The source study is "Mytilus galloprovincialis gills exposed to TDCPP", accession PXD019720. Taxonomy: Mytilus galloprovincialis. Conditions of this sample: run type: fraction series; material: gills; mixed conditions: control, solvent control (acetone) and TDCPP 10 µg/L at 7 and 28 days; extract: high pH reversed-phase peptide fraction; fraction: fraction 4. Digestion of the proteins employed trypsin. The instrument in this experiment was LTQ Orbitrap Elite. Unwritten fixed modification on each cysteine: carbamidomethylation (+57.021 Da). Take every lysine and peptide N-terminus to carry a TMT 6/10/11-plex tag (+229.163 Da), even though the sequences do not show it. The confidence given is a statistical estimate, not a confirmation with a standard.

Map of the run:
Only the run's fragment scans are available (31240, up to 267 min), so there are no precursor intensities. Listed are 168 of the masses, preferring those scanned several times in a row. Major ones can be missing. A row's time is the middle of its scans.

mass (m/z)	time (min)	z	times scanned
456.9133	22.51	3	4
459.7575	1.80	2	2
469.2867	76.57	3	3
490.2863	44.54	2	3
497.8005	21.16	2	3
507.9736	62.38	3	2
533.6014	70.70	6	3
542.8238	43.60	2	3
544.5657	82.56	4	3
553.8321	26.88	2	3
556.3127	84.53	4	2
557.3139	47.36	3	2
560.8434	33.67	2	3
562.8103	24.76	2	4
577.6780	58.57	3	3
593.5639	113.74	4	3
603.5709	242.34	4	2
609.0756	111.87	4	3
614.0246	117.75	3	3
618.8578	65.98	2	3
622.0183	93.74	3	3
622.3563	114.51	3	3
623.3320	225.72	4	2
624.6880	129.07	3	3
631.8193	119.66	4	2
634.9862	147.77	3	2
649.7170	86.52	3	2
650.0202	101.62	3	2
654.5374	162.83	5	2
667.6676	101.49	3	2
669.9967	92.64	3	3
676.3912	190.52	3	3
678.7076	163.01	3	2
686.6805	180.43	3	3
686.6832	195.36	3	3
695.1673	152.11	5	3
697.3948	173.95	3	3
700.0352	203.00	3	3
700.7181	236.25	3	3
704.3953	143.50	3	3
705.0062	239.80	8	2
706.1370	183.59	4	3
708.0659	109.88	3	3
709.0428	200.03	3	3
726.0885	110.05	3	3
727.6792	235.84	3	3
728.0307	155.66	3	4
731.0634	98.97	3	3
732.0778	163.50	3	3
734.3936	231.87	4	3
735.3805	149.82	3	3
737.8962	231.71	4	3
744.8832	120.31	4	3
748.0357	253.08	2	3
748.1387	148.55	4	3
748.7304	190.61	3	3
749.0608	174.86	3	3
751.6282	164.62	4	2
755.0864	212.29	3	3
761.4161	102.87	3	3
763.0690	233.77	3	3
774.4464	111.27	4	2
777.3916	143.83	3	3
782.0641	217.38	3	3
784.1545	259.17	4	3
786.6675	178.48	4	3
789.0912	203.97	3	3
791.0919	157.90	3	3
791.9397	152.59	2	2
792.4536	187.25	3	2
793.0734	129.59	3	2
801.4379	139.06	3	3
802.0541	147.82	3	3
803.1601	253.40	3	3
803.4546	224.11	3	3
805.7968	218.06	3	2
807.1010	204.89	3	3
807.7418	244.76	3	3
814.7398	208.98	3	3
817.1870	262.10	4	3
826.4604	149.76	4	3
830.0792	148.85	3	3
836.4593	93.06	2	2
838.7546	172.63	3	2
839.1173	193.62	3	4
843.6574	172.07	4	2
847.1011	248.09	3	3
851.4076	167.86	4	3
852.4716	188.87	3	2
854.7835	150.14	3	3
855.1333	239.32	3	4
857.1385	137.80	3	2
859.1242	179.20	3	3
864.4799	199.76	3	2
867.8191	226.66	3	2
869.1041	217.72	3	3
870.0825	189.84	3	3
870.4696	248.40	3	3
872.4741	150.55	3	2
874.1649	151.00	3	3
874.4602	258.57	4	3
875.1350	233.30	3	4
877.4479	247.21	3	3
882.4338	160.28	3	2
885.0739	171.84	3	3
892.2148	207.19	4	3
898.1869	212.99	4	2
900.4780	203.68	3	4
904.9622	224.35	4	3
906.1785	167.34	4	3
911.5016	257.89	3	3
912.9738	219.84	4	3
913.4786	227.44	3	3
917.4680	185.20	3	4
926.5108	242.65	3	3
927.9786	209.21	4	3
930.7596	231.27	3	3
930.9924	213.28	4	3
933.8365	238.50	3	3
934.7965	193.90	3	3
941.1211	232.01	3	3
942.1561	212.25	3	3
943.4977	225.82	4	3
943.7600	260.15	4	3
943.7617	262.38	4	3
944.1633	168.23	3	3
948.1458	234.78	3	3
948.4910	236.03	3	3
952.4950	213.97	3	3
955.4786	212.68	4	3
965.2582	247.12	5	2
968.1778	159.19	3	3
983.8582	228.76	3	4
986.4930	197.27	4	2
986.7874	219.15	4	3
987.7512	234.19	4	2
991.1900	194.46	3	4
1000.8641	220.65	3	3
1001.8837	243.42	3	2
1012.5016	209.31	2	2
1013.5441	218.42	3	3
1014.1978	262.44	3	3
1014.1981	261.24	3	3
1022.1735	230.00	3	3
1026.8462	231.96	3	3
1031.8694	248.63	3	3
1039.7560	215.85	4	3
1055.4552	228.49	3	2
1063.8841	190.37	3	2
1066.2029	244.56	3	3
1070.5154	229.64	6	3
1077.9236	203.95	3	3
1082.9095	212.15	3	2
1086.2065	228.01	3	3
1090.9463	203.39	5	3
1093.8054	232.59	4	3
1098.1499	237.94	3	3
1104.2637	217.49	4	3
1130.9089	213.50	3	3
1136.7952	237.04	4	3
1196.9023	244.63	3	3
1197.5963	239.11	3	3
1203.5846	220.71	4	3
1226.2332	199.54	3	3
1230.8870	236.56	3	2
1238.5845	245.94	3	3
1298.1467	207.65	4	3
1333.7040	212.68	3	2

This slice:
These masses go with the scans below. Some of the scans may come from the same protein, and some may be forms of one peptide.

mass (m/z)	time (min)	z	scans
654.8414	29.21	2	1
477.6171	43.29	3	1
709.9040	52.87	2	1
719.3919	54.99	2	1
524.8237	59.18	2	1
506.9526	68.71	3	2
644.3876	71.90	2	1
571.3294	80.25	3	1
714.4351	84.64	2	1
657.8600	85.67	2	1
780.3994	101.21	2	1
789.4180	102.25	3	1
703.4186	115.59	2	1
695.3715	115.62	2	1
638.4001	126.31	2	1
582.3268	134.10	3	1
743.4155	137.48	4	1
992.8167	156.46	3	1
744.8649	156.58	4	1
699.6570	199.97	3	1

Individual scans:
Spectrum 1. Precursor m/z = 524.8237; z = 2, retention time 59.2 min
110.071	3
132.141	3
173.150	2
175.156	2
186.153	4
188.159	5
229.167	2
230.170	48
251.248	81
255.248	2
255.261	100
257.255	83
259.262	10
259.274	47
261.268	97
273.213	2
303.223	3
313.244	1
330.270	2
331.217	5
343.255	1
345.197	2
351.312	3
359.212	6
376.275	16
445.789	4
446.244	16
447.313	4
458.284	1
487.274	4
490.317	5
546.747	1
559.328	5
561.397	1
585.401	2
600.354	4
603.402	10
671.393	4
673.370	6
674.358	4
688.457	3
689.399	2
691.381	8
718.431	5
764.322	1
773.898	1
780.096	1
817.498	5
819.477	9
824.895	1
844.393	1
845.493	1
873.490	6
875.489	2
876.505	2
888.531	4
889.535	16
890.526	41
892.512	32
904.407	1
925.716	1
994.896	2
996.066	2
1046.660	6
Rank 1: not identified

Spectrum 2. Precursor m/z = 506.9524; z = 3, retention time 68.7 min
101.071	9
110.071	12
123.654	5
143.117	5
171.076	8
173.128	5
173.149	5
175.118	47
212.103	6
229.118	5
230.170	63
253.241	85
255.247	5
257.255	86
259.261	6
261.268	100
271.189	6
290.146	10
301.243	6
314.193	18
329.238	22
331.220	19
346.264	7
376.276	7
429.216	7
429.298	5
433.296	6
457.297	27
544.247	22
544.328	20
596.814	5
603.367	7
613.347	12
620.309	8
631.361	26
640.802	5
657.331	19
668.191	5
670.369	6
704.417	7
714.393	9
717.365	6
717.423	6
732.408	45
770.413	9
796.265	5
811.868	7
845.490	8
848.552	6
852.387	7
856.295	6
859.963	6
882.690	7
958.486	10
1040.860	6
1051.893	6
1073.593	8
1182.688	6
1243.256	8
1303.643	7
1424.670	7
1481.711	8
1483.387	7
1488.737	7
Rank 1: VQSSTLLDDRR
Confidence: 0.99
Protein: General vesicular transport factor p115 (MGAL_10B080518, A0A8B6BYG9)
Matched peaks: Imm-Q = 101.071; y1 = 175.118; whole tag = 230.170; a1 = 301.243; y2-NH3 = 314.193; b1 = 329.238; y2 = 331.220; y3-NH3 = 429.216; a2 = 429.298; b2 = 457.297; y4-NH3 = 544.247; b3 = 544.328; a4 = 603.367; b4-H2O = 613.347; b4 = 631.361; y5-NH3 = 657.331; a5 = 704.417; b5-H2O = 714.393; b5 = 732.408; y6-NH3 = 770.413; b6 = 845.490; y8-NH3 = 958.486; b8 = 1073.593

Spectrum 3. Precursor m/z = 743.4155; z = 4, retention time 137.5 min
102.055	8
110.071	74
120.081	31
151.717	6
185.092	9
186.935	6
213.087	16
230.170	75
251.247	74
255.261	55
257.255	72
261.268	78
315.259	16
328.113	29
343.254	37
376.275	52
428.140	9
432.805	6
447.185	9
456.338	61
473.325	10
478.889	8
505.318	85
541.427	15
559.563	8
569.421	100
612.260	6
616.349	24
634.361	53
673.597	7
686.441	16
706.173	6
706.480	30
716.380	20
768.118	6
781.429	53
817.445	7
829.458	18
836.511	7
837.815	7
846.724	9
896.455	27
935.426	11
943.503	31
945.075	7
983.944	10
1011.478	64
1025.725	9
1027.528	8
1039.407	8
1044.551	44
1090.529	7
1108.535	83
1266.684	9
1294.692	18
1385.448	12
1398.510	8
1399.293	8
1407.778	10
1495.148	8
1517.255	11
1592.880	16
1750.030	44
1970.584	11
Rank 1: IIIHTNIKNEDIPDDFEEK
Confidence: 0.99
Protein: L-dopachrome isomerase (MGAL_10B021537, A0A8B6DNR8)
Matched peaks: Imm-E = 102.055; Imm-H = 110.071; Imm-F = 120.081; internal PD-CO = 185.092; internal PD = 213.087; whole tag = 230.170; a1 = 315.259; internal PDD = 328.113; b1 = 343.254; y1 = 376.275; b2 = 456.338; y2 = 505.318; a3 = 541.427; b3 = 569.421; y3-H2O = 616.349; y3 = 634.361; internal TNIK = 686.441; b4 = 706.480; internal KNED = 716.380; y4 = 781.429; y5 = 896.455; y6 = 1011.478; y7-H2O = 1090.529; y7 = 1108.535; b11 = 1750.030

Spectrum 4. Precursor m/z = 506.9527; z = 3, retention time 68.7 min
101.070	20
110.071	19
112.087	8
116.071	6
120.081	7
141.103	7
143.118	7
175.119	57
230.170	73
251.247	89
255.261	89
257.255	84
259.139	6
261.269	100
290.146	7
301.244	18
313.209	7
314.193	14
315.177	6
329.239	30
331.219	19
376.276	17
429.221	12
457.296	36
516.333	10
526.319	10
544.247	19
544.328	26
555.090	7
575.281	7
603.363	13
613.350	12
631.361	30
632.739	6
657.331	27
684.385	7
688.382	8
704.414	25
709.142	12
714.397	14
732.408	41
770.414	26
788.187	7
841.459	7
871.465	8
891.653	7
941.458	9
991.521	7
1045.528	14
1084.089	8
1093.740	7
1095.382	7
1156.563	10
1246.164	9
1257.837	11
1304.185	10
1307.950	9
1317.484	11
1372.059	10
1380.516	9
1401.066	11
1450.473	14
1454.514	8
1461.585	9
Same precursor as scan 2 and at about the same time. The peaks in common include that scan's b1, b2, b3, b4, b5, y1 and y2.
Rank 1: VQSSTLLDDRR
Confidence: 0.99
Protein: General vesicular transport factor p115 (MGAL_10B080518, A0A8B6BYG9)
Matched peaks: Imm-Q = 101.070; Imm-R-NH3 = 112.087; y1 = 175.119; whole tag = 230.170; a1 = 301.244; y2-H2O = 313.209; y2-NH3 = 314.193; b1 = 329.239; y2 = 331.219; y3-NH3 = 429.221; b2 = 457.296; a3 = 516.333; b3-H2O = 526.319; y4-NH3 = 544.247; b3 = 544.328; a4 = 603.363; b4-H2O = 613.350; b4 = 631.361; y5-NH3 = 657.331; a5 = 704.414; b5-H2O = 714.397; b5 = 732.408; y6-NH3 = 770.414; y7-NH3 = 871.465; y9-NH3 = 1045.528

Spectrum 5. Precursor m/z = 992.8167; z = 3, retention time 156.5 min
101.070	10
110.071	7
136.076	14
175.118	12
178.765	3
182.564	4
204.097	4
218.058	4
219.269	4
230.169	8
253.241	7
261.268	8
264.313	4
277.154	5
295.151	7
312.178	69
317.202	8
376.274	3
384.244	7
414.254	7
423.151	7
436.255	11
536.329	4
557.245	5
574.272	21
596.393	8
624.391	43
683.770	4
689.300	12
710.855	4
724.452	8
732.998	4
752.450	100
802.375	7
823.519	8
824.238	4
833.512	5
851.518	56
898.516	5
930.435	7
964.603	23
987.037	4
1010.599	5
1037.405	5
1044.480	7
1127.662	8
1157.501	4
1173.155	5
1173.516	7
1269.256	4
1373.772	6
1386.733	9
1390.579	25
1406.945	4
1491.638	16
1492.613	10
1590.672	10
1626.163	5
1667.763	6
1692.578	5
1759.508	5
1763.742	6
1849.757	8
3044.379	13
Rank 1: SPPLQVIYSGDVTGCENQLDFDHR
Confidence: 0.99
Protein: a variant or close relative of Arsenite methyltransferase (MGAL_10B025177, A0A8B6F131)
Matched peaks: Imm-Q = 101.070; Imm-H = 110.071; Imm-Y = 136.076; y1 = 175.118; internal GC = 218.058; whole tag = 230.169; internal IY = 277.154; y2-NH3 = 295.151; y2 = 312.178; b1 = 317.202; b2 = 414.254; internal YSGD = 423.151; internal PPLQ = 436.255; y4-NH3 = 557.245; y4 = 574.272; a4 = 596.393; b4 = 624.391; y5 = 689.300; a5 = 724.452; b5 = 752.450; y6 = 802.375; a6 = 823.519; b6-H2O = 833.512; b6 = 851.518; y7 = 930.435; b7 = 964.603; y8 = 1044.480; b8 = 1127.662; y9 = 1173.516; b11 = 1386.733; y11 = 1390.579; y12 = 1491.638; y13 = 1590.672; y16 = 1849.757

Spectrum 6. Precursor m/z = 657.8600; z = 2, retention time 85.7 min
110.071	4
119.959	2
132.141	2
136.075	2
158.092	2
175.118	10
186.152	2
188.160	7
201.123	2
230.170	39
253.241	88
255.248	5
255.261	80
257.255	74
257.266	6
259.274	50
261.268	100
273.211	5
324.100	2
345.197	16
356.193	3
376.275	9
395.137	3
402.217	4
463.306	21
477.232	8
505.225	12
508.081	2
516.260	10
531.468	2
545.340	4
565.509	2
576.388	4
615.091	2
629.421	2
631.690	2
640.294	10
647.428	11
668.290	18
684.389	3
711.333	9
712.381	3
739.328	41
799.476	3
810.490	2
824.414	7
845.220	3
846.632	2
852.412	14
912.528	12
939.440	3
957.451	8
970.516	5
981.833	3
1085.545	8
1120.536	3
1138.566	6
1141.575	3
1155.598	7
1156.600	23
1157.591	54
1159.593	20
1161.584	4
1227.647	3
Rank 1: DCYAISK
Confidence: 0.99
Protein: Arsenite methyltransferase (MGAL_10B025177, A0A8B6F131)
Matched peaks: Imm-Y = 136.075; whole tag = 230.170; b1 = 345.197; y1 = 376.275; internal CYA = 395.137; y2 = 463.306; a2 = 477.232; b2 = 505.225; y3 = 576.388; y4-H2O = 629.421; a3 = 640.294; y4 = 647.428; b3 = 668.290; a4 = 711.333; b4 = 739.328; y5 = 810.490; a5 = 824.414; b5 = 852.412; b6 = 939.440; y6 = 970.516

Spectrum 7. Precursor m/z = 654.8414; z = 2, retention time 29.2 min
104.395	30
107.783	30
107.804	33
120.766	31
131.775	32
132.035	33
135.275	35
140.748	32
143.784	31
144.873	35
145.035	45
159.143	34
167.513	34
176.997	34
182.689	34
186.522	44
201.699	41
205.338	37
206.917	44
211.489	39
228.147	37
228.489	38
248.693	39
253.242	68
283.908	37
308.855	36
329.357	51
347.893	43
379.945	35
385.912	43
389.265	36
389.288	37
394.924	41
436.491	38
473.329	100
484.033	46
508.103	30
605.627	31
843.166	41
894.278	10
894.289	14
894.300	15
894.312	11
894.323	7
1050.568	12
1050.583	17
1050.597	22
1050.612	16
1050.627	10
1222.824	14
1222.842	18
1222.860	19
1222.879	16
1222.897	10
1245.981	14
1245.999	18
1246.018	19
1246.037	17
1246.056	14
Rank 1: no reliable match

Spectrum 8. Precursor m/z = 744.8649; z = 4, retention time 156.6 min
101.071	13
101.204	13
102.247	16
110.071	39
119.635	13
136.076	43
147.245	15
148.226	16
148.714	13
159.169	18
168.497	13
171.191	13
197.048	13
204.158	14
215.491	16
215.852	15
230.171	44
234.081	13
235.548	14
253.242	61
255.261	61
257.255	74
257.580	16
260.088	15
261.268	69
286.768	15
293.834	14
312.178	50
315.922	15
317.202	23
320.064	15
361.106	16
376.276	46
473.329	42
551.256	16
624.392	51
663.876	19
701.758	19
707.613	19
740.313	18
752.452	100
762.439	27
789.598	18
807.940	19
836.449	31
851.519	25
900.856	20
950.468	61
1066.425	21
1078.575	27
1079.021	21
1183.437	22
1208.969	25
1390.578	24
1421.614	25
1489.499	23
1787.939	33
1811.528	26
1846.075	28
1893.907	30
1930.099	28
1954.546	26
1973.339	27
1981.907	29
Same neutral mass as scan 5, in a different charge state and at about the same time. The peaks in common include that scan's b1, b4, b5, b6, y2 and y11.
Rank 1: SPPLQVIYSGDVTGCENQLDFDHR
Confidence: 0.90
Protein: a variant or close relative of Arsenite methyltransferase (MGAL_10B025177, A0A8B6F131)
Matched peaks: Imm-Q = 101.071; Imm-H = 110.071; Imm-Y = 136.076; whole tag = 230.171; internal SGD = 260.088; y2 = 312.178; b1 = 317.202; b4 = 624.392; b5 = 752.452; b6 = 851.519; y11 = 1390.578

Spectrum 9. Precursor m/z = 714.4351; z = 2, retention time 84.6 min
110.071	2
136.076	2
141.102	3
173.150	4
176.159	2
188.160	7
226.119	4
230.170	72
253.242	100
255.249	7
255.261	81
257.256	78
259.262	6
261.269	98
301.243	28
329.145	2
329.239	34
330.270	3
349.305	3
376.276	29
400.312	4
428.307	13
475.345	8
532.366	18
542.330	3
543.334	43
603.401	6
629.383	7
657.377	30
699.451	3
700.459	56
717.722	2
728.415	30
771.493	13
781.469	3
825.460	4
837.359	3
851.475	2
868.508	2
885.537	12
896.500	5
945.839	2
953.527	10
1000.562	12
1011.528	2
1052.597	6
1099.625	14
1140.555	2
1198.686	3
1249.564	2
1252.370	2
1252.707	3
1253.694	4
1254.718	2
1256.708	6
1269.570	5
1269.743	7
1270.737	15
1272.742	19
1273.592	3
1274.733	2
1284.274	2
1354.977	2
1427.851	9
Rank 1: VVDNAPAGVK
Confidence: 0.99
Protein: RING-type E3 ubiquitin transferase (MGAL_10B066650, A0A8B6ES16)
Matched peaks: internal PAG = 226.119; whole tag = 230.170; a1 = 301.243; internal VDN = 329.145; b1 = 329.239; y1 = 376.276; a2 = 400.312; b2 = 428.307; y2 = 475.345; y3 = 532.366; b3 = 543.334; y4 = 603.401; a4 = 629.383; b4 = 657.377; y5 = 700.459; b5 = 728.415; y6 = 771.493; b6 = 825.460; y7-NH3 = 868.508; y7 = 885.537; b7 = 896.500; b8 = 953.527; y8 = 1000.562; b9 = 1052.597; y9 = 1099.625

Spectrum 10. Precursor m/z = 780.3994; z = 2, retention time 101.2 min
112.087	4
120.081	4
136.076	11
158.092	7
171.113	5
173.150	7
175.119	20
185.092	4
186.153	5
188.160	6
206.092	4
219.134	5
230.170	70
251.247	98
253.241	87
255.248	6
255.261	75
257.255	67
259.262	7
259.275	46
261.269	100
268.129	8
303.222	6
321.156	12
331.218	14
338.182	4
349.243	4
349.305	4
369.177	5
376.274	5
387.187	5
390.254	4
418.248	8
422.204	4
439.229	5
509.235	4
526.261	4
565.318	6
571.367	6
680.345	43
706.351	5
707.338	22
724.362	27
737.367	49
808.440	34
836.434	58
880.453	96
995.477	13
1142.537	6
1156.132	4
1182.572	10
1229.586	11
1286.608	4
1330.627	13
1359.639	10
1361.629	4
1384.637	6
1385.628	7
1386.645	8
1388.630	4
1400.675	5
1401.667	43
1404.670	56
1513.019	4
Rank 1: TSFDGVPTSTYR
Confidence: 0.99
Protein: Domain of unknown function with conserved HDNR motif domain-containing protein (MGAL_10B056787, A0A8B6DWI9)
Matched peaks: Imm-R-NH3 = 112.087; Imm-F = 120.081; Imm-Y = 136.076; y1-NH3 = 158.092; y1 = 175.119; whole tag = 230.170; a1 = 303.222; y2-NH3 = 321.156; b1 = 331.218; y2 = 338.182; internal DGVP = 369.177; internal PTST = 387.187; a2 = 390.254; b2 = 418.248; y3-NH3 = 422.204; y3 = 439.229; y4-NH3 = 509.235; y4 = 526.261; b3 = 565.318; b4 = 680.345; y6-H2O = 706.351; y6-NH3 = 707.338; y6 = 724.362; b5 = 737.367; a6 = 808.440; b6 = 836.434; y8 = 880.453; y9 = 995.477; y10 = 1142.537; y11 = 1229.586

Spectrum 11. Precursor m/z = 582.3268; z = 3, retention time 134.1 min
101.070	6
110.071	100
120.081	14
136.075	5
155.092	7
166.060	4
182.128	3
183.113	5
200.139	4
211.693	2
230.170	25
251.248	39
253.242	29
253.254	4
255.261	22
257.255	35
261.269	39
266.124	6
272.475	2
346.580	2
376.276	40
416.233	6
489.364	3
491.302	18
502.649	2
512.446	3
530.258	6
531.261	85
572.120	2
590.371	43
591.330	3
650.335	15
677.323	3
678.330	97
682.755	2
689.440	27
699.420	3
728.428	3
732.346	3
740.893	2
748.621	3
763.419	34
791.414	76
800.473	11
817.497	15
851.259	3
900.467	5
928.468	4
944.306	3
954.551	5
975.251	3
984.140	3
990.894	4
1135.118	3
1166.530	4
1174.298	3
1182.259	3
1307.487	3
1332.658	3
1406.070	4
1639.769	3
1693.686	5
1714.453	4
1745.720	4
Rank 1: ADDFIHQVVDK
Confidence: 0.99
Protein: Sulfotransferase domain-containing protein (MGAL_10B054120, A0A8B6HGU1)
Matched peaks: Imm-Q = 101.070; Imm-H = 110.071; Imm-F = 120.081; whole tag = 230.170; internal HQ = 266.124; y1 = 376.276; b2 = 416.233; y2 = 491.302; b3 = 531.261; y3 = 590.371; a4 = 650.335; b4 = 678.330; y4 = 689.440; a5 = 763.419; b5 = 791.414; y5-NH3 = 800.473; y5 = 817.497; b6 = 928.468; y6 = 954.551

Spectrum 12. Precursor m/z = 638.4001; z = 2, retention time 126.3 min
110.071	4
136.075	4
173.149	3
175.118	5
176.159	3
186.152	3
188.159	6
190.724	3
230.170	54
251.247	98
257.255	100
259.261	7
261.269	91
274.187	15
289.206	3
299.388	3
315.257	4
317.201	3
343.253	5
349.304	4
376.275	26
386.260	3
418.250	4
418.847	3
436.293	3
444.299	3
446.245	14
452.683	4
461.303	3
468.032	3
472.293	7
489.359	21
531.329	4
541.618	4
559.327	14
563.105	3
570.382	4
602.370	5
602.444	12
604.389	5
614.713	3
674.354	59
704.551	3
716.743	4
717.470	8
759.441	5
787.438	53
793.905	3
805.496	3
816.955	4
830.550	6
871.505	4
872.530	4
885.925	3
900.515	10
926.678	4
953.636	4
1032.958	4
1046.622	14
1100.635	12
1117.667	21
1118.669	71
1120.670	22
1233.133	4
Rank 1: SELDLIK
Confidence: 0.95
Protein: Uncharacterized protein (MGAL_10B076943, A0A8B6DNQ8)
Matched peaks: whole tag = 230.170; a1 = 289.206; b1 = 317.201; y1 = 376.275; a2 = 418.250; b2 = 446.245; y2 = 489.359; a3 = 531.329; b3 = 559.327; y3 = 602.444; b4 = 674.354; y4 = 717.470; a5 = 759.441; b5 = 787.438; y5 = 830.550; a6 = 872.530; b6 = 900.515

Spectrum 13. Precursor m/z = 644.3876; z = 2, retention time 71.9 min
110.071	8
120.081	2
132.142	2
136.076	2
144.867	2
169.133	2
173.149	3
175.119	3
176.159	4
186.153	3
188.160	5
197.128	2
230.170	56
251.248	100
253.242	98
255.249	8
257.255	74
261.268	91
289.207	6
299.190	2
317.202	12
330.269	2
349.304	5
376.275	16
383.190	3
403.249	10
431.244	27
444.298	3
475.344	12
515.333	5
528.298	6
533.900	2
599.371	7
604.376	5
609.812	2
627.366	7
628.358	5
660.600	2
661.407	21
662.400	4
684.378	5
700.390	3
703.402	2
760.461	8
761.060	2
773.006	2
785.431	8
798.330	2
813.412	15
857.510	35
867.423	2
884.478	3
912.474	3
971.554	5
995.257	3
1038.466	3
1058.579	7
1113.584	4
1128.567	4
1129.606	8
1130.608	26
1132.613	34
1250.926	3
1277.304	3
Rank 1: SNPVGEVK
Confidence: 0.99
Protein: Sulfotransferase domain-containing protein (MGAL_10B054120, A0A8B6HGU1)
Matched peaks: whole tag = 230.170; a1 = 289.207; b1 = 317.202; y1 = 376.275; a2 = 403.249; b2 = 431.244; y2 = 475.344; b3 = 528.298; a4 = 599.371; b4 = 627.366; y4 = 661.407; b5 = 684.378

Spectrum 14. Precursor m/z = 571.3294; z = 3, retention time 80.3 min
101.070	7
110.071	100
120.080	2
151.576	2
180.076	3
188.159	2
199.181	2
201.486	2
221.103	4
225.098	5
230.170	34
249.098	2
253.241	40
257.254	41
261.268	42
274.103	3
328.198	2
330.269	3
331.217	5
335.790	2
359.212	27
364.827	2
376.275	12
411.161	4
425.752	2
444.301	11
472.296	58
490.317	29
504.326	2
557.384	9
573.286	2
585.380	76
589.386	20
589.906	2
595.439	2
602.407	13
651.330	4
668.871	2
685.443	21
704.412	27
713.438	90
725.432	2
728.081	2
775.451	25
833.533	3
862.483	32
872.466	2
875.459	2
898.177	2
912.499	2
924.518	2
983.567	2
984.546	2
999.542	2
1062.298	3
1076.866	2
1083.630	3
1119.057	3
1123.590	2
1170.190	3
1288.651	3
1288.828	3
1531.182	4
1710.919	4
Rank 1: ELIQHSADVNK
Confidence: 0.50
Other possibilities: ELLQHSADVNK (prob. 0.50)
Leucine and isoleucine cannot be told apart here.
Protein: Non-specific serine/threonine protein kinase (MGAL_10B035394, A0A8B6H6H1)
Matched peaks for the first candidate: Imm-Q = 101.070; Imm-H = 110.071; internal HS = 225.098; whole tag = 230.170; internal SAD = 274.103; a1 = 331.217; b1 = 359.212; y1 = 376.275; internal HSAD = 411.161; b5²⁺ = 425.752; a2 = 444.301; b2 = 472.296; y2 = 490.317; a3 = 557.384; b3 = 585.380; y3 = 589.386; y10-NH3²⁺ = 668.871; a4 = 685.443; y4 = 704.412; b4 = 713.438; y5 = 775.451; y6 = 862.483; y7 = 999.542; b8 = 1123.590

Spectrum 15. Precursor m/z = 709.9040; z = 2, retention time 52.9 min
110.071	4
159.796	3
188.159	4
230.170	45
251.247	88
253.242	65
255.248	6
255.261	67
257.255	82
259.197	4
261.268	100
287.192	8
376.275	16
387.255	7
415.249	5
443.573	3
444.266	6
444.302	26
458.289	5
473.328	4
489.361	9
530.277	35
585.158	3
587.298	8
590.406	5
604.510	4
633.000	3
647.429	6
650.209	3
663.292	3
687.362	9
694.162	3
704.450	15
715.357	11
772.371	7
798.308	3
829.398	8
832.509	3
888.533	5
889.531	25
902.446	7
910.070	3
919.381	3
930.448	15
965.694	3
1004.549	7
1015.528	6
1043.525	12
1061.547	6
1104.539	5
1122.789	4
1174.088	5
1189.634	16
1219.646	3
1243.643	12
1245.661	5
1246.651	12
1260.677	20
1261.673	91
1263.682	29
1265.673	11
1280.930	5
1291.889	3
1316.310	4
Rank 1: GQDGQGGTLK
Confidence: 0.99
Protein: Afadin (MGAL_10B022102, A0A8B6GTV6)
Matched peaks: whole tag = 230.170; a1 = 259.197; b1 = 287.192; y1 = 376.275; a2 = 387.255; b2 = 415.249; y2 = 489.361; b3 = 530.277; b4 = 587.298; y3 = 590.406; y4 = 647.429; a5 = 687.362; y5 = 704.450; b5 = 715.357; b6 = 772.371; b7 = 829.398; y6 = 832.509; y7 = 889.531; a8 = 902.446; b8 = 930.448; y8 = 1004.549; b9 = 1043.525

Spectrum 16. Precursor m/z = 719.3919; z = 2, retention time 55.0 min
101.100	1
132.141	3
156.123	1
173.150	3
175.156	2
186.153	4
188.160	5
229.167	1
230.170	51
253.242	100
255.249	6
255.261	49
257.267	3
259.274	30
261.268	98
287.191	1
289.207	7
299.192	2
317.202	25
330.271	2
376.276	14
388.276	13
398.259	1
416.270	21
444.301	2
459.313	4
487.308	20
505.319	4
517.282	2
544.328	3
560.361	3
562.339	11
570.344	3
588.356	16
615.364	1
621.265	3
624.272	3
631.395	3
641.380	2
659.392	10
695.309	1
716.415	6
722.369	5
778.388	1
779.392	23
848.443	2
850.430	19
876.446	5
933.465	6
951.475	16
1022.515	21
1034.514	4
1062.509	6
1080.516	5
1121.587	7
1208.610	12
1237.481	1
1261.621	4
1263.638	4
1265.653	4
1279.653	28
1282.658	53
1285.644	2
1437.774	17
Rank 1: SVATAGCGEK
Confidence: 0.99
Protein: C-type lectin domain-containing protein (MGAL_10B001603, A0A8B6EXG5)
Matched peaks: whole tag = 230.170; a1 = 289.207; b1 = 317.202; y1 = 376.276; a2 = 388.276; b2-H2O = 398.259; b2 = 416.270; a3 = 459.313; b3 = 487.308; y2 = 505.319; y3-H2O = 544.328; a4 = 560.361; y3 = 562.339; b4-H2O = 570.344; b4 = 588.356; a5 = 631.395; b5-H2O = 641.380; b5 = 659.392; b6 = 716.415; y4 = 722.369; y5 = 779.392; y6 = 850.430; b7 = 876.446; b8 = 933.465; y7 = 951.475; y8 = 1022.515; a9 = 1034.514; b9 = 1062.509; y9 = 1121.587; precursor = 1437.774

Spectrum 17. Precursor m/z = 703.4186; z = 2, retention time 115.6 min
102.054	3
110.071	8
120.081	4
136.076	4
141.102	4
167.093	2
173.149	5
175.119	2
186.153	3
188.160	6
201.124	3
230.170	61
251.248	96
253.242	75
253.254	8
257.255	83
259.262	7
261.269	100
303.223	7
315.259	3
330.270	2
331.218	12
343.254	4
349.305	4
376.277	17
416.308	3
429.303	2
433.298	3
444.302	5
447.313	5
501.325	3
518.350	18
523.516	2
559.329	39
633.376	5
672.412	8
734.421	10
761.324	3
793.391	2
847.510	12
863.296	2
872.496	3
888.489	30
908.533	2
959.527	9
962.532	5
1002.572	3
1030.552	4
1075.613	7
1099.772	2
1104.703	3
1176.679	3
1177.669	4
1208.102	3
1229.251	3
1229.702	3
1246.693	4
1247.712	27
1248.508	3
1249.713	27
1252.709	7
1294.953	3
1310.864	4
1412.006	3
Rank 1: TLDLTN[Deamidated]AAK
Confidence: 0.99
Protein: Tubulin polymerization-promoting protein family member 3 (MGAL_10B070910, A0A8B6EIH5)
Matched peaks: whole tag = 230.170; a1 = 303.223; b1 = 331.218; y1 = 376.277; a2 = 416.308; y2-H2O = 429.303; b2 = 444.302; y2 = 447.313; y3-NH3 = 501.325; y3 = 518.350; b3 = 559.329; y4 = 633.376; b4 = 672.412; y5 = 734.421; y6 = 847.510; b6 = 888.489; b7 = 959.527; y7 = 962.532; y8 = 1075.613

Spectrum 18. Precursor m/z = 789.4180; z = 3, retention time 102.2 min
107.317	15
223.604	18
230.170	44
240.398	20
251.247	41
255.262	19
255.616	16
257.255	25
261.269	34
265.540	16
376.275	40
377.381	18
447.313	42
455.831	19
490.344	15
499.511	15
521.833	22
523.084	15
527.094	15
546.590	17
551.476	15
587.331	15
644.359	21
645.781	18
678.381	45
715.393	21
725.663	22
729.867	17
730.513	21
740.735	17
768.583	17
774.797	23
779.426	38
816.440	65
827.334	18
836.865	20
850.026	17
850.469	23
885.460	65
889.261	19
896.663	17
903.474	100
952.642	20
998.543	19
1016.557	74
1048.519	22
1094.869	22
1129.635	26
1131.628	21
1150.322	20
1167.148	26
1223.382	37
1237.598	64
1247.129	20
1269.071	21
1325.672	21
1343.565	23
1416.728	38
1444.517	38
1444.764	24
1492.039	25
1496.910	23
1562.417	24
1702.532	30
Rank 1: ATQGGATSIIGGGDTATCAAK
Confidence: 0.99
Protein: Phosphoglycerate kinase (MGAL_10B030257, A0A8B6G107)
Matched peaks: whole tag = 230.170; y1 = 376.275; y2 = 447.313; b4 = 587.331; b5 = 644.359; y4 = 678.381; b6 = 715.393; y5 = 779.426; b7 = 816.440; y6 = 850.469; b8-H2O = 885.460; b8 = 903.474; b9-H2O = 998.543; b9 = 1016.557; y8-H2O = 1048.519; b10 = 1129.635; y11 = 1237.598

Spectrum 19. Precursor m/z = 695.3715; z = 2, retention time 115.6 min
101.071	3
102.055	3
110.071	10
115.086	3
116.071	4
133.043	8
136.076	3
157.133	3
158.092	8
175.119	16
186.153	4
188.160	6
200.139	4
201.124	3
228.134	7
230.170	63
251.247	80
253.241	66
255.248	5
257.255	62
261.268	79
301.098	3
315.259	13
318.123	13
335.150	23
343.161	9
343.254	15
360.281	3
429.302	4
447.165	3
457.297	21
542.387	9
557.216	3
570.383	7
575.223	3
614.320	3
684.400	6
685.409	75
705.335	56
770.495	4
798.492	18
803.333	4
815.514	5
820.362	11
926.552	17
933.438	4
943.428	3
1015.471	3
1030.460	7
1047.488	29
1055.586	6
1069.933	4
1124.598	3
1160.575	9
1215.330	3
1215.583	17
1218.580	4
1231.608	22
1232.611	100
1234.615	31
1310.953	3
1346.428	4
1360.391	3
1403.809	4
Rank 1: LNIDLQECR
Confidence: 0.99
Protein: General vesicular transport factor p115 (MGAL_10B080518, A0A8B6BYG9)
Matched peaks: Imm-Q = 101.071; Imm-E = 102.055; Imm-C(cam) = 133.043; y1-NH3 = 158.092; y1 = 175.119; whole tag = 230.170; a1 = 315.259; y2-NH3 = 318.123; y2 = 335.150; internal NID = 343.161; b1 = 343.254; a2 = 429.302; y3-NH3 = 447.165; b2 = 457.297; a3 = 542.387; b3 = 570.383; y4-NH3 = 575.223; b4 = 685.409; y5 = 705.335; a5 = 770.495; b5 = 798.492; y6-NH3 = 803.333; y6 = 820.362; b6 = 926.552; y7 = 933.438; y8-NH3 = 1030.460; y8 = 1047.488; b7 = 1055.586

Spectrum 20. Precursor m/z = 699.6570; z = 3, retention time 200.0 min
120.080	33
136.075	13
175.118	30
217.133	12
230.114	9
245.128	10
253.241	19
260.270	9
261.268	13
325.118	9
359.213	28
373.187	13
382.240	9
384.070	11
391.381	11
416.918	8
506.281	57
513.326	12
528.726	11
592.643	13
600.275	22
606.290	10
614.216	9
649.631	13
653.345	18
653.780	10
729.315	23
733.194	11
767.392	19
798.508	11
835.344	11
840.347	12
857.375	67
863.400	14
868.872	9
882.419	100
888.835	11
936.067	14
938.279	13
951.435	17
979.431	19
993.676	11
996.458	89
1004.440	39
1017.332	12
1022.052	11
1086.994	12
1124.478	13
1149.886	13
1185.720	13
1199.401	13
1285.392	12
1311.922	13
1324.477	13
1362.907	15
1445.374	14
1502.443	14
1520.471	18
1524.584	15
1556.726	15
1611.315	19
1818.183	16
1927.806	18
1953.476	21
Rank 1: EFFGGDNPFQEFYDR
Confidence: 0.99
Protein: DnaJ homolog subfamily B member 13 (MGAL_10B056970, A0A8B6DBX9)
Matched peaks: Imm-F = 120.080; Imm-Y = 136.075; y1 = 175.118; internal PF-CO = 217.133; internal PF = 245.128; b1 = 359.213; internal PFQ = 373.187; b2 = 506.281; y4 = 600.275; b3 = 653.345; y5 = 729.315; b5 = 767.392; y6-NH3 = 840.347; y6 = 857.375; b6 = 882.419; b7-NH3 = 979.431; b7 = 996.458; y7 = 1004.440

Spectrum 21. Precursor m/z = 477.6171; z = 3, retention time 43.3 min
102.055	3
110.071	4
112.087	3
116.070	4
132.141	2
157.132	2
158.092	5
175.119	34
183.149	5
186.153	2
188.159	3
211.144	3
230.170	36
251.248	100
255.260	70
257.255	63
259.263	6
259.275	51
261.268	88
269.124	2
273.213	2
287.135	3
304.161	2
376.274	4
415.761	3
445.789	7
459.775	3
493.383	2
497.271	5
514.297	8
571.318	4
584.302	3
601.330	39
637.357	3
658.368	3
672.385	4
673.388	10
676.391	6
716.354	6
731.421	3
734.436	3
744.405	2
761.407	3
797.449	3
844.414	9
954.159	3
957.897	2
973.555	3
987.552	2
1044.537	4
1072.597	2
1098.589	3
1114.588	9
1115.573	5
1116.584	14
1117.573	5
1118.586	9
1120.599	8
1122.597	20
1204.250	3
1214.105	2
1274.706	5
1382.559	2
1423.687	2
Rank 1: KQDSPIER
Confidence: 0.99
Protein: DnaJ homolog subfamily B member 13 (MGAL_10B056970, A0A8B6DBX9)
Matched peaks: Imm-E = 102.055; Imm-R-NH3 = 112.087; y1-NH3 = 158.092; y1 = 175.119; whole tag = 230.170; y2-NH3 = 287.135; y2 = 304.161; b3²⁺ = 415.761; y4-NH3 = 497.271; y4 = 514.297; y5-NH3 = 584.302; y5 = 601.330; y6 = 716.354; y7 = 844.414

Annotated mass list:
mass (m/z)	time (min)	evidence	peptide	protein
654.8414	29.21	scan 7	not assigned	-
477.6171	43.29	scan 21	KQDSPIER	DnaJ homolog subfamily B member 13 (A0A8B6DBX9)
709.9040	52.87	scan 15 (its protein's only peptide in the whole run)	GQDGQGGTLK	Afadin (A0A8B6GTV6) (rests on one peptide)
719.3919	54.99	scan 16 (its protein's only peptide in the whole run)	SVATAGCGEK	C-type lectin domain-containing protein (A0A8B6EXG5) (rests on one peptide)
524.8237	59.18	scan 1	not assigned	-
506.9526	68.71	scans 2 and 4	VQSSTLLDDRR	General vesicular transport factor p115 (A0A8B6BYG9)
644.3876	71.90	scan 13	SNPVGEVK	Sulfotransferase domain-containing protein (A0A8B6HGU1)
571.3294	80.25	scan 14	ELIQHSADVNK (I or L uncertain)	Non-specific serine/threonine protein kinase (A0A8B6H6H1)
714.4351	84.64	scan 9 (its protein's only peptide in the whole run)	VVDNAPAGVK	RING-type E3 ubiquitin transferase (A0A8B6ES16) (rests on one peptide)
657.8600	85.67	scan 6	DCYAISK	Arsenite methyltransferase (A0A8B6F131)
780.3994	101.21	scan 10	TSFDGVPTSTYR	Domain of unknown function with conserved HDNR motif domain-containing protein (A0A8B6DWI9)
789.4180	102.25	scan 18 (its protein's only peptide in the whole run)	ATQGGATSIIGGGDTATCAAK	Phosphoglycerate kinase (A0A8B6G107) (rests on one peptide)
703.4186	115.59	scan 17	TLDLTN[Deamidated]AAK	Tubulin polymerization-promoting protein family member 3 (A0A8B6EIH5)
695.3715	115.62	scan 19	LNIDLQECR	General vesicular transport factor p115 (A0A8B6BYG9)
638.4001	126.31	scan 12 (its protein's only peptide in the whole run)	SELDLIK	Uncharacterized protein (A0A8B6DNQ8) (rests on one peptide)
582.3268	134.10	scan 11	ADDFIHQVVDK	Sulfotransferase domain-containing protein (A0A8B6HGU1)
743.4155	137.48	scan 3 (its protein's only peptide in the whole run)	IIIHTNIKNEDIPDDFEEK	L-dopachrome isomerase (A0A8B6DNR8) (rests on one peptide)
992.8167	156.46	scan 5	SPPLQVIYSGDVTGCENQLDFDHR	a variant or close relative of Arsenite methyltransferase (A0A8B6F131)
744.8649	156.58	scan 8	SPPLQVIYSGDVTGCENQLDFDHR	a variant or close relative of Arsenite methyltransferase (A0A8B6F131)
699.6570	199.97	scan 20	EFFGGDNPFQEFYDR	DnaJ homolog subfamily B member 13 (A0A8B6DBX9)

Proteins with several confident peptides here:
- Scans 2, 4 and 19: 2 peptides of General vesicular transport factor p115 (MGAL_10B080518, A0A8B6BYG9). These scans cover residues 30-40 and 787-795 of its 947 residues.
- Scans 5, 6 and 8: 2 peptides of Arsenite methyltransferase (MGAL_10B025177, A0A8B6F131) or of its close relatives.
- Scans 11 and 13: 2 peptides of Sulfotransferase domain-containing protein (MGAL_10B054120, A0A8B6HGU1). These scans cover residues 224-231 and 242-252 of its 320 residues.
- Scans 20 and 21: 2 peptides of DnaJ homolog subfamily B member 13 (MGAL_10B056970, A0A8B6DBX9). These scans cover residues 103-117 and 136-143 of its 317 residues.